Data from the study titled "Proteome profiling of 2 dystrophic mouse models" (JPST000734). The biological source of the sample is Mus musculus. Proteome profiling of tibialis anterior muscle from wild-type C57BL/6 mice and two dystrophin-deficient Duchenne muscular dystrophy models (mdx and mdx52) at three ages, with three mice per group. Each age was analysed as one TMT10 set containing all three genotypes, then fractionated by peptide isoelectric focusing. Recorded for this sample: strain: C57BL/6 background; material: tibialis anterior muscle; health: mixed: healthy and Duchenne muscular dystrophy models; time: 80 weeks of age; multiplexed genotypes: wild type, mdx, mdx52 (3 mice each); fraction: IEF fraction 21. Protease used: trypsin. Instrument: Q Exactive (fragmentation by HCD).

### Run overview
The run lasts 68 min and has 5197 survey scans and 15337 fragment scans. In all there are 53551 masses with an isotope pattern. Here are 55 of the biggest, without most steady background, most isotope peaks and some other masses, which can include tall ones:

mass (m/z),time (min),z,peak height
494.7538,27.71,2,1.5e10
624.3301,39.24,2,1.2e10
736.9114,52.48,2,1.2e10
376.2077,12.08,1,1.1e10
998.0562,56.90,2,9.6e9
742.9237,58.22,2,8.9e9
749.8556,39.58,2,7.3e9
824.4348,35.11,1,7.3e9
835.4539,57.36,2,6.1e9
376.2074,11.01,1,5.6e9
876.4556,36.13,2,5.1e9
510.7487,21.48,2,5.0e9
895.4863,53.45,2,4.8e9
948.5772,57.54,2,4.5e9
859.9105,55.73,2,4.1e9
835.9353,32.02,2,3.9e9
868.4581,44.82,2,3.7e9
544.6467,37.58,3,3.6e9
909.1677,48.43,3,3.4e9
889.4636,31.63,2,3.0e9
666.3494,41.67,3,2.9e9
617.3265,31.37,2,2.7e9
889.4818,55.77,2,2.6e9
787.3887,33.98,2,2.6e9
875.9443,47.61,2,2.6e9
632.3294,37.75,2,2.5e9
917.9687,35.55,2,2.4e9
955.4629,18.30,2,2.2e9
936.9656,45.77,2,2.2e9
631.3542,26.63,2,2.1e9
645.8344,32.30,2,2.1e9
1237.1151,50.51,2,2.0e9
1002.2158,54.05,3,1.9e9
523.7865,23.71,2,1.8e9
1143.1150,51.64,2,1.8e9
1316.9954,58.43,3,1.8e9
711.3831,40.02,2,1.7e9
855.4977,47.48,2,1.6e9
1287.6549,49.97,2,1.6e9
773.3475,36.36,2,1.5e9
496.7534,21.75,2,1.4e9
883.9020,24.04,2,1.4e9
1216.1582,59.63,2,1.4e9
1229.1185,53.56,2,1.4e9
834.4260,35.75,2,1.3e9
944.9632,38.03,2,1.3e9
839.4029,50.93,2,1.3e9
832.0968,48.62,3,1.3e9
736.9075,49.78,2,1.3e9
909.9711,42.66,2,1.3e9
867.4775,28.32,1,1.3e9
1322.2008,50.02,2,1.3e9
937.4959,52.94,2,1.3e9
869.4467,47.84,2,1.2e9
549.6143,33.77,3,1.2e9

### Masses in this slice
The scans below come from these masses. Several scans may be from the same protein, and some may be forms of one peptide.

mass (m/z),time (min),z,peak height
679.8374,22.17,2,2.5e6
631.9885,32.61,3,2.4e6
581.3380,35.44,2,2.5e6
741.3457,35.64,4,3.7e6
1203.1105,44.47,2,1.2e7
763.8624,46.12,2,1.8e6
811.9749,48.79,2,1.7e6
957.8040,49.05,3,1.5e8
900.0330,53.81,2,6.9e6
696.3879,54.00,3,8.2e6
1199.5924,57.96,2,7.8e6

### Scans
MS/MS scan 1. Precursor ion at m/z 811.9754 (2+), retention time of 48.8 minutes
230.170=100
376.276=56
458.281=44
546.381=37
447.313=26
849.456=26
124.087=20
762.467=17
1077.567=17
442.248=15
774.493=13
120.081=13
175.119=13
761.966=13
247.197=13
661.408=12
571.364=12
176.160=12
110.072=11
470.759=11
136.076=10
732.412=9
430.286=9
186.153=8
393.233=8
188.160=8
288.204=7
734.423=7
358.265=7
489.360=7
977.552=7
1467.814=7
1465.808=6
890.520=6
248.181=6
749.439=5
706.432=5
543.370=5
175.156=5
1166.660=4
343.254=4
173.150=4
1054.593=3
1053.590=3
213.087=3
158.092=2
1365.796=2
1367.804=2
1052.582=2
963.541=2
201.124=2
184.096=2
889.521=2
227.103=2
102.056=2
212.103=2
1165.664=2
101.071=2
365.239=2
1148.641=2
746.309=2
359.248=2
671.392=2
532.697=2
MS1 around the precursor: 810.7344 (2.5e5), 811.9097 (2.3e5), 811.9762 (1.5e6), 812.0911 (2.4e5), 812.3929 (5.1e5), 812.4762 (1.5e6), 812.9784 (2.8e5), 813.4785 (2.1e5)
Sequences that fit:
1. (tmt)-K(succ)LYDIDVAK(tmt) (90%)
From: Large ribosomal subunit protein uL23 (Rpl23a, P62751)
Annotation: 230.170 [whole tag] | 376.276 [y1] | 458.281 [b1] | 546.381 [y3] | 447.313 [y2] | 849.456 [b4] | 1077.567 [b6] | 774.493 [y5] | 661.408 [y4] | 571.364 [b2] | 136.076 [imm. Y] | 430.286 [a1] | 734.423 [b3] | 358.265 [y1-18] | 706.432 [a3] | 543.370 [a2] | 1054.593 [y7 2nd isotope] | 1053.590 [y7 isotope] | 1052.582 [y7] | 889.521 [y6] | 1165.664 [y8] | 1148.641 [y8-17] | 359.248 [y1-17]

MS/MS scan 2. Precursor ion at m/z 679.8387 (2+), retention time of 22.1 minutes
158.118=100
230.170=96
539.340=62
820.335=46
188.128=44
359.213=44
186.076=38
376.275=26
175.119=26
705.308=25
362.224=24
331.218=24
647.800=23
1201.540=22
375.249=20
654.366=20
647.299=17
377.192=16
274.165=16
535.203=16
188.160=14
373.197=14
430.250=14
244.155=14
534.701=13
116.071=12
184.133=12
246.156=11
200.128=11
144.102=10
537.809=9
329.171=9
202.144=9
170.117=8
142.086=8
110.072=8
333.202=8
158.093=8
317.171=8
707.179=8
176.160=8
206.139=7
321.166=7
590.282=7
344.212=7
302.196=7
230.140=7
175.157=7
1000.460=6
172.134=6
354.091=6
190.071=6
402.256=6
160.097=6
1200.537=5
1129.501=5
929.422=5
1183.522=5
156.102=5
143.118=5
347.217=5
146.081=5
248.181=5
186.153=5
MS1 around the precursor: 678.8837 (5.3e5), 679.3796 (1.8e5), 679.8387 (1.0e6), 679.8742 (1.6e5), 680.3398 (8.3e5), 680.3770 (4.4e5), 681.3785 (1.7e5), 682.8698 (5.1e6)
Sequences that fit:
1. (tmt)-EAC(cam)DDYK(tmt) (99%)
From: Matrix Gla protein (Mgp, P19788)
Annotation: 230.170 [whole tag] | 539.340 [y2] | 820.335 [b5] | 359.213 [b1] | 376.275 [y1] | 705.308 [b4] | 331.218 [a1] | 654.366 [y3] | 430.250 [b2] | 590.282 [b3] | 1000.460 [y6] | 402.256 [a2] | 929.422 [y5]

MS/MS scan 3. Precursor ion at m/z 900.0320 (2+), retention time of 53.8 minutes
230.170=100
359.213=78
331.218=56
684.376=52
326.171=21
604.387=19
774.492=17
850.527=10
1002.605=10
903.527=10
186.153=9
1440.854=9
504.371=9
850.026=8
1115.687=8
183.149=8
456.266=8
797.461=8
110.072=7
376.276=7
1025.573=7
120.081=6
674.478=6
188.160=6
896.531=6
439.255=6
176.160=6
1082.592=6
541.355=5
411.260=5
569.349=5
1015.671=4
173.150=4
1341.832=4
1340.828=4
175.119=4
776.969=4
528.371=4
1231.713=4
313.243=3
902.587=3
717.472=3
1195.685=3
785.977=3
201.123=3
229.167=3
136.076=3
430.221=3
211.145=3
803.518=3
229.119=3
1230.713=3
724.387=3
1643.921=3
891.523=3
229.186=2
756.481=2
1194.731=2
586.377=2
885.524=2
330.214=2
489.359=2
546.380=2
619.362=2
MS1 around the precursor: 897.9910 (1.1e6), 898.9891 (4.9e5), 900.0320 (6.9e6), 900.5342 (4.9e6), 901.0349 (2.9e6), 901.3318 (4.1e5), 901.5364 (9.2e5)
Sequences that fit:
1. (tmt)-EPIDIVEGIK(succ)K(tmt) (90%)
From: Succinate--CoA ligase [ADP-forming] subunit beta, mitochondrial (Sucla2, Q9Z2I9)
Annotation: 230.170 [whole tag] | 359.213 [b1] | 331.218 [a1] | 684.376 [b4] | 326.171 [int. PID] | 604.387 [y2] | 774.492 [y4] | 1002.605 [y6] | 903.527 [y5] | 1440.854 [y10] | 1115.687 [y7] | 183.149 [int. PI-28] | 456.266 [b2] | 797.461 [b5] | 376.276 [y1] | 1025.573 [b7] | 896.531 [b6] | 439.255 [int. PIDI] | 1082.592 [b8] | 541.355 [a3] | 569.349 [b3] | 1231.713 [y8 isotope] | 717.472 [y3] | 1195.685 [b9] | 201.123 [int. ID-28] | 211.145 [int. PI] | 229.119 [int. ID] | 1230.713 [y8] | 891.523 [p-17^2+] | 756.481 [y4-18] | 586.377 [y2-18] | 885.524 [y5-18]

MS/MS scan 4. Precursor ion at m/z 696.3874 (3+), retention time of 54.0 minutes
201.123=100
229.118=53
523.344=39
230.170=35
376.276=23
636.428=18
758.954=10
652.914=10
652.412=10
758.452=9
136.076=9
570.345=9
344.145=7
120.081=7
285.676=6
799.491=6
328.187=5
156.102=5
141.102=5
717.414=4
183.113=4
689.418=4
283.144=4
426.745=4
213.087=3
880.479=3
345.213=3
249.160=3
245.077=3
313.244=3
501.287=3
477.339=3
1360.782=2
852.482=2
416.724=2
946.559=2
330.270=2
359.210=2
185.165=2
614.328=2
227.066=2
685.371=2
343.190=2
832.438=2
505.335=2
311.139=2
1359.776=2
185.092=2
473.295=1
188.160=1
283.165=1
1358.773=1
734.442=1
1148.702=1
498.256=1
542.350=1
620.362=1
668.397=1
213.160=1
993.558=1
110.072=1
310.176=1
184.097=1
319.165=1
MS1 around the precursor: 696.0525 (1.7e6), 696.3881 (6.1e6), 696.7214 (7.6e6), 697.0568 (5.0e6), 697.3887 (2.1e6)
Sequences that fit:
1. DIVEDPDK(tmt)FYIFK(tmt) (99%)
From: Sarcalumenin (Srl, Q7TQ48)
Annotation: 201.123 [a2] | 229.118 [b2] | 523.344 [y2] | 230.170 [whole tag] | 376.276 [y1] | 636.428 [y3] | 758.954 [y8^2+ isotope] | 652.914 [y6^2+ isotope] | 652.412 [y6^2+] | 758.452 [y8^2+] | 136.076 [imm. Y] | 570.345 [int. PDK(tmt)] | 344.145 [int. VED] | 120.081 [imm. F] | 799.491 [y4] | 328.187 [b3] | 717.414 [int. PDK(tmt)F] | 283.144 [int. FY-28] | 213.087 [int. DP] | 880.479 [y10^2+] | 245.077 [int. ED] | 946.559 [y5] | 185.165 [int. IV-28] | 227.066 [int. ED-18] | 685.371 [int. DPDK(tmt)] | 505.335 [y2-18] | 311.139 [int. FY] | 185.092 [int. DP-28] | 473.295 [int. DK(tmt)] | 620.362 [int. DK(tmt)F] | 668.397 [int. K(tmt)FY] | 213.160 [int. IV] | 993.558 [int. PDK(tmt)FYI] | 310.176 [b3-18]

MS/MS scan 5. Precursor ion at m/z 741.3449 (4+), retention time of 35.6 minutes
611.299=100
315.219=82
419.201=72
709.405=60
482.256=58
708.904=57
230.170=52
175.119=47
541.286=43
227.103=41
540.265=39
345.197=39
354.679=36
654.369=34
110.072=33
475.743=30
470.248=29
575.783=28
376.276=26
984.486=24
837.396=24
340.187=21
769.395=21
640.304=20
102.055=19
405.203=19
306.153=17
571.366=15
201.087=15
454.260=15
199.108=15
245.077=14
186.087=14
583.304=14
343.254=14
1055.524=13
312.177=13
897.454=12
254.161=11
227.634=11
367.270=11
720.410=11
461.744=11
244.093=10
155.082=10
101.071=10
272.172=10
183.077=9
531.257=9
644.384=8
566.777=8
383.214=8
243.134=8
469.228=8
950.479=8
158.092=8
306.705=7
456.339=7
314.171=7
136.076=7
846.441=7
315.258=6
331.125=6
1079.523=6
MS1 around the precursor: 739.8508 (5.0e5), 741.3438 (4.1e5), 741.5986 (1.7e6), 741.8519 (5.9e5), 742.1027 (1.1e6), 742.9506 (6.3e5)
Sequences that fit:
1. (tmt)-DHEPELEAEAGQGADEASQDIASAHR (99%)
From: FH1/FH2 domain-containing protein 3 (Fhod3, Q76LL6)
Annotation: 611.299 [b3] | 419.201 [b5^2+] | 482.256 [b2] | 230.170 [whole tag] | 175.119 [y1] | 541.286 [y5] | 227.103 [int. EP] | 540.265 [b7^2+] | 345.197 [b1] | 354.679 [b4^2+] | 654.369 [y6] | 110.072 [imm. H] | 475.743 [b6^2+] | 470.248 [y4] | 575.783 [b8^2+] | 984.486 [y9] | 837.396 [b5] | 340.187 [int. PEL] | 769.395 [y7] | 640.304 [b9^2+] | 102.055 [imm. E] | 306.153 [b3^2+] | 201.087 [int. EA] | 454.260 [a2] | 199.108 [int. EP-28] | 245.077 [int. DE] | 186.087 [int. GQ] | 583.304 [a3] | 1055.524 [y10] | 312.177 [y2] | 897.454 [y8] | 244.093 [int. QD] | 101.071 [imm. Q] | 183.077 [int. EA-18] | 531.257 [b7-18^2+] | 566.777 [b8-18^2+] | 383.214 [y3] | 243.134 [int. EL] | 469.228 [int. EPEL] | 950.479 [b6] | 158.092 [y1-17] | 314.171 [int. LEA] | 331.125 [int. SQD] | 1079.523 [b7]

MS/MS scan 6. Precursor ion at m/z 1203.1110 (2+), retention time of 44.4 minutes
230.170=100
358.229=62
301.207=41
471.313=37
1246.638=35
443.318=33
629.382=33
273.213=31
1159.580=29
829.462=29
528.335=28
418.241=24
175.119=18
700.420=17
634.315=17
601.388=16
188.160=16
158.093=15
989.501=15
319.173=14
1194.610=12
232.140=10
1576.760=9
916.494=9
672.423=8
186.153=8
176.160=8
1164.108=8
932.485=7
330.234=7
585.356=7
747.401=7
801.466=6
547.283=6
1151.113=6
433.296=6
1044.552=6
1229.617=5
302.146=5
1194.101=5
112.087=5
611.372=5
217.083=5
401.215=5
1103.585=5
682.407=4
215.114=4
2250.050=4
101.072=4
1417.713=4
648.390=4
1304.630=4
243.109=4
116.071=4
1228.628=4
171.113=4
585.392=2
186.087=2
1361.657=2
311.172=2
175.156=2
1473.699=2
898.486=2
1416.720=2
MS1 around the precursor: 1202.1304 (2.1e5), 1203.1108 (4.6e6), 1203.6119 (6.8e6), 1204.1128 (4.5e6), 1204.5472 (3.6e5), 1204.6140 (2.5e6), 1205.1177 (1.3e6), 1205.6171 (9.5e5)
Sequences that fit:
1. (tmt)-AGLGTAESQN(deam)SGLGGQLSEVSGR (99%)
From: Synaptopodin 2-like protein (Synpo2l, Q8BWB1)
Annotation: 230.170 [whole tag] | 358.229 [b2] | 301.207 [b1] | 471.313 [b3] | 1246.638 [y13] | 443.318 [a3] | 629.382 [b5] | 273.213 [a1] | 1159.580 [b10] | 829.462 [b7] | 528.335 [b4] | 418.241 [y4] | 175.119 [y1] | 700.420 [b6] | 634.315 [y6] | 601.388 [a5] | 158.093 [y1-17] | 989.501 [y10] | 319.173 [y3] | 1194.610 [p-18^2+ isotope] | 232.140 [y2] | 1576.760 [y16] | 916.494 [b8] | 672.423 [a6] | 932.485 [y9] | 330.234 [a2] | 747.401 [y7] | 801.466 [a7] | 547.283 [y5] | 1044.552 [b9] | 1229.617 [y13-17] | 302.146 [y3-17] | 1194.101 [p-18^2+] | 112.087 [imm. R-17] | 611.372 [b5-18] | 217.083 [int. ES] | 401.215 [y4-17] | 682.407 [b6-18] | 215.114 [y2-17] | 101.072 [imm. Q] | 243.109 [int. GGQ] | 1228.628 [y13-18] | 171.113 [int. GL] | 186.087 [int. GQ] | 1361.657 [y14] | 898.486 [b8-18] | 1416.720 [b13]

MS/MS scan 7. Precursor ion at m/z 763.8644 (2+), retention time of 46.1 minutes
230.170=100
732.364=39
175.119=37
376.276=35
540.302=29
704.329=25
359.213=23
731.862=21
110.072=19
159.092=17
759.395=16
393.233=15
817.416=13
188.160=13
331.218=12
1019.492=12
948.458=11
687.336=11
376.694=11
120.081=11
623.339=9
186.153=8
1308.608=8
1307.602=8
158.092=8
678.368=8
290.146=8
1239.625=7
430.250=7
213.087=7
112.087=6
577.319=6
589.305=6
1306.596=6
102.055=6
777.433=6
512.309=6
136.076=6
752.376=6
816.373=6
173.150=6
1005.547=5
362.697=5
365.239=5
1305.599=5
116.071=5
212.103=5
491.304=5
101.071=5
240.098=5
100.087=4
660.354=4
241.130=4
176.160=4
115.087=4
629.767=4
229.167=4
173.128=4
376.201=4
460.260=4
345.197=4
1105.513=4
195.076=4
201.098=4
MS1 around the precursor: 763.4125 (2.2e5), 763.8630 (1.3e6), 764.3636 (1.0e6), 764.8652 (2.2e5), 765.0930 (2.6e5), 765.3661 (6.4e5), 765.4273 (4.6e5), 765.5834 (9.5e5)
Sequences that fit:
1. (tmt)-ETEDLMAWM(ox)R (98%)
From: Heat shock protein 75 kDa, mitochondrial (Trap1, Q9CQN1)
Annotation: 230.170 [whole tag] | 175.119 [y1] | 704.329 [b4] | 359.213 [b1] | 731.862 [p-64^2+] | 159.092 [imm. W] | 759.395 [y6-64] | 817.416 [b5] | 331.218 [a1] | 1019.492 [b7] | 948.458 [b6] | 158.092 [y1-17] | 112.087 [imm. R-17] | 589.305 [b3] | 102.055 [imm. E] | 460.260 [b2]

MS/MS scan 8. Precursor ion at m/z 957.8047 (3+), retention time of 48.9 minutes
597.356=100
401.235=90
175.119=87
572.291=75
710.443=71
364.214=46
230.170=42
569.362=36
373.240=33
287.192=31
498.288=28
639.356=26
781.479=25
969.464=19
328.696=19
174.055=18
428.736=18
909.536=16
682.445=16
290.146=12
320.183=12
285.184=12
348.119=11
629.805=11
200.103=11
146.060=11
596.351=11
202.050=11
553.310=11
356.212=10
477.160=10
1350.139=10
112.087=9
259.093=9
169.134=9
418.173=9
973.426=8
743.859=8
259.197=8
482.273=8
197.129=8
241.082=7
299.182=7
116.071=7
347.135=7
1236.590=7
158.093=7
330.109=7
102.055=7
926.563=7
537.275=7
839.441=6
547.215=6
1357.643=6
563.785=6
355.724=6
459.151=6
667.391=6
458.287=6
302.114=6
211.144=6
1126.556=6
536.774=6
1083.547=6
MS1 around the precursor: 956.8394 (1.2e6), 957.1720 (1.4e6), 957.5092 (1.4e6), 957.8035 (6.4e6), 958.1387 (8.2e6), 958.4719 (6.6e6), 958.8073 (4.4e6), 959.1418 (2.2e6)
Sequences that fit:
1. (tmt)-GNPVIAQW(diox)EEVEDASEEAPLRDR (85%)
From: a variant or close relative of Sarcalumenin (Srl, Q7TQ48)
Annotation: 597.356 [b4] | 401.235 [b2] | 175.119 [y1] | 572.291 [y10^2+] | 710.443 [b5] | 364.214 [y6^2+] | 230.170 [whole tag] | 569.362 [a4] | 373.240 [a2] | 287.192 [b1] | 498.288 [b3] | 639.356 [y5-17] | 781.479 [b6] | 328.696 [y5^2+] | 428.736 [y7^2+] | 909.536 [b7] | 682.445 [a5] | 290.146 [y2] | 320.183 [y5-17^2+] | 348.119 [int. W(diox)E] | 629.805 [y11^2+] | 200.103 [int. AQ] | 477.160 [int. W(diox)EE] | 112.087 [imm. R-17] | 259.093 [int. EE] | 169.134 [int. PV-28] | 418.173 [int. AQW(diox)] | 973.426 [y16-17^2+] | 743.859 [y13^2+] | 259.197 [a1] | 482.273 [int. PLRD] | 197.129 [int. PV] | 241.082 [int. EE-18] | 347.135 [int. QW(diox)] | 158.093 [y1-17] | 330.109 [int. W(diox)E-18] | 102.055 [imm. E] | 537.275 [y9^2+ isotope] | 839.441 [y7-17] | 547.215 [int. AQW(diox)E] | 459.151 [int. W(diox)EE-18] | 211.144 [int. PL] | 1126.556 [y10-17] | 536.774 [y9^2+]

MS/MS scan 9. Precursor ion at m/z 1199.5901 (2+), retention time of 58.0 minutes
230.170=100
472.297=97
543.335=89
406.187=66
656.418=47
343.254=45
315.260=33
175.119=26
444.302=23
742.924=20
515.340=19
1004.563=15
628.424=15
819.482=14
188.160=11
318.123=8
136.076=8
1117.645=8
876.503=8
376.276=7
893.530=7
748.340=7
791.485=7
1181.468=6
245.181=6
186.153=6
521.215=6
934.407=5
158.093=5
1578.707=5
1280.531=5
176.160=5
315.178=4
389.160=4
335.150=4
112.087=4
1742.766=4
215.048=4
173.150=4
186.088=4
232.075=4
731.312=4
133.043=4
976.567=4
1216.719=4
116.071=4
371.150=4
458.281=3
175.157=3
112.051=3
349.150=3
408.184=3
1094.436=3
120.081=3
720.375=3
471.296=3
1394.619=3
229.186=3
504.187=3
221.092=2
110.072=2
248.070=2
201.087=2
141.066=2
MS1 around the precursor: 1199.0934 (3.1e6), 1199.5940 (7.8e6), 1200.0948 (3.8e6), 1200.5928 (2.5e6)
Sequences that fit:
1. (tmt)-LEALYGQLVSC(cam)GENLDAC(cam)R isolated at M+1 (99%)
From: Fibronectin type III and SPRY domain-containing protein 2 (Fsd2, Q8BZ52)
Annotation: 230.170 [whole tag] | 472.297 [b2] | 543.335 [b3] | 406.187 [y3] | 656.418 [b4] | 343.254 [b1] | 315.260 [a1] | 175.119 [y1] | 444.302 [a2] | 515.340 [a3] | 1004.563 [b7] | 628.424 [a4] | 819.482 [b5] | 318.123 [y2-17] | 136.076 [imm. Y] | 1117.645 [b8] | 876.503 [b6] | 748.340 [y6] | 791.485 [a5] | 1181.468 [y10] | 521.215 [y4] | 934.407 [y8] | 158.093 [y1-17] | 1578.707 [y14] | 1280.531 [y11] | 389.160 [y3-17] | 335.150 [y2] | 112.087 [imm. R-17] | 186.088 [int. GQ] | 232.075 [int. AC(cam)] | 731.312 [y6-17] | 133.043 [imm. C(cam)] | 976.567 [a7] | 1216.719 [b9] | 349.150 [int. YGQ] | 1094.436 [y9] | 504.187 [y4-17] | 221.092 [int. YG] | 248.070 [int. SC(cam)] | 201.087 [int. EA]

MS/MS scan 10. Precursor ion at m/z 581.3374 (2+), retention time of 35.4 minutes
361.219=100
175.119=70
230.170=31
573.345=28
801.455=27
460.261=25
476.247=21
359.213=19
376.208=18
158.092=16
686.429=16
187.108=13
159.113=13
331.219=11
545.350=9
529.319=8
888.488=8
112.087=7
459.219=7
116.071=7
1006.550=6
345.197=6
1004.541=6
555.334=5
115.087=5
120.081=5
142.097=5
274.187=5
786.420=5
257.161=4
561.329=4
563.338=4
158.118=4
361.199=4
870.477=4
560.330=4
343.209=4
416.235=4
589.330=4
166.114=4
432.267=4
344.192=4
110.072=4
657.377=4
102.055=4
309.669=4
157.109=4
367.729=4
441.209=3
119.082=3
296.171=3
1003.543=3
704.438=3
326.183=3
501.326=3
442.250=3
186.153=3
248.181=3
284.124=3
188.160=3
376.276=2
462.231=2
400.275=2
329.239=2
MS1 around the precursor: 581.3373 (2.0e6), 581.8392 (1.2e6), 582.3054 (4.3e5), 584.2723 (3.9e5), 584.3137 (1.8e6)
Sequences that fit:
1. (tmt)-TEVELSVR (60%)
From: Aldehyde dehydrogenase family 16 member A1 (Aldh16a1, Q571I9), if the peptide is right
Annotation: 361.219 [y3] | 175.119 [y1] | 230.170 [whole tag] | 801.455 [b5] | 460.261 [b2] | 158.092 [y1-17] | 187.108 [int. SV] | 159.113 [int. SV-28] | 331.219 [b1] | 888.488 [b6] | 112.087 [imm. R-17] | 274.187 [y2] | 257.161 [y2-17] | 870.477 [b6-18] | 343.209 [y3-18] | 416.235 [y7^2+] | 432.267 [a2] | 344.192 [y3-17] | 102.055 [imm. E] | 157.109 [y1-18] | 442.250 [b2-18]

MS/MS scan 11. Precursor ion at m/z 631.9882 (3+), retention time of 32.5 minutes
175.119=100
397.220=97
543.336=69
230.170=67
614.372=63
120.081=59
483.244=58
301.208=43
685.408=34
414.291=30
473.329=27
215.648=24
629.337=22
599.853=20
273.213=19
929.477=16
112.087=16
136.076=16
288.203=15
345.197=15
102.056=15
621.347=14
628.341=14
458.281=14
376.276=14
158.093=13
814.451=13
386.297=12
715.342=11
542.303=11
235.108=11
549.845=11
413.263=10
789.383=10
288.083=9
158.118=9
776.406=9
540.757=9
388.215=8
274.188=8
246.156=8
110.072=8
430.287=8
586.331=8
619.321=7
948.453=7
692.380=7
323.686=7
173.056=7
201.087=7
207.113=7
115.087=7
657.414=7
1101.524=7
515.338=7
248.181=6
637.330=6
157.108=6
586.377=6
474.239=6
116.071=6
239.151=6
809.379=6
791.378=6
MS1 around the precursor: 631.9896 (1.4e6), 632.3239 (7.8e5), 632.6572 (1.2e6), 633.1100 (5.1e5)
Sequences that fit:
1. (tmt)-AIEAAEN(deam)GDFSEVRR (99%)
From: Protein adenylyltransferase SelO, mitochondrial (Selenoo, Q9DBC0)
Annotation: 175.119 [y1] | 397.220 [y6^2+] | 543.336 [b3] | 230.170 [whole tag] | 614.372 [b4] | 120.081 [imm. F] | 483.244 [y8^2+] | 301.208 [b1] | 685.408 [b5] | 414.291 [b2] | 215.648 [y3^2+] | 629.337 [y5-17] | 273.213 [a1] | 929.477 [b7] | 112.087 [imm. R-17] | 102.056 [imm. E] | 158.093 [y1-17] | 814.451 [b6] | 386.297 [a2] | 542.303 [y4-17] | 235.108 [int. FS] | 413.263 [y3-17] | 288.083 [int. N(deam)GD] | 776.406 [y6-17] | 540.757 [y9^2+] | 388.215 [y6-18^2+] | 430.287 [y3] | 948.453 [y8-17] | 323.686 [y5^2+] | 173.056 [int. N(deam)G] | 201.087 [int. EA] | 207.113 [int. FS-28] | 657.414 [a5] | 1101.524 [b9] | 515.338 [a3] | 157.108 [y1-18] | 586.377 [a4] | 474.239 [y8-18^2+]

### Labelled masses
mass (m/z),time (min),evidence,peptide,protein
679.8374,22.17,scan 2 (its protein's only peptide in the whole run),(tmt)-EAC(cam)DDYK(tmt),Mgp (rests on one peptide)
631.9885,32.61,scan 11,(tmt)-AIEAAEN(deam)GDFSEVRR,Selenoo
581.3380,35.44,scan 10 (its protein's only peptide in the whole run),(tmt)-TEVELSVR (uncertain),"Aldh16a1, if the peptide is right (rests on one peptide)"
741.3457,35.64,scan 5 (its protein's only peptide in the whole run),(tmt)-DHEPELEAEAGQGADEASQDIASAHR,Fhod3 (rests on one peptide)
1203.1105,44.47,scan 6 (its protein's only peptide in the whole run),(tmt)-AGLGTAESQN(deam)SGLGGQLSEVSGR,Synpo2l (rests on one peptide)
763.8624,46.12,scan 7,(tmt)-ETEDLMAWM(ox)R,Trap1
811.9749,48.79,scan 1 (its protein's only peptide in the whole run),(tmt)-K(succ)LYDIDVAK(tmt),Rpl23a (rests on one peptide)
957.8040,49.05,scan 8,(tmt)-GNPVIAQW(diox)EEVEDASEEAPLRDR,a variant or close relative of Srl
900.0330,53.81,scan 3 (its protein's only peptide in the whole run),(tmt)-EPIDIVEGIK(succ)K(tmt),Sucla2 (rests on one peptide)
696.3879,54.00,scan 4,DIVEDPDK(tmt)FYIFK(tmt),Srl
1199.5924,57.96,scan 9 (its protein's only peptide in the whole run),(tmt)-LEALYGQLVSC(cam)GENLDAC(cam)R isolated at M+1,Fsd2 (rests on one peptide)

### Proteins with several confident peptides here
- Scans 4 and 8: 2 peptides of Sarcalumenin (Srl, Q7TQ48) or of its close relatives.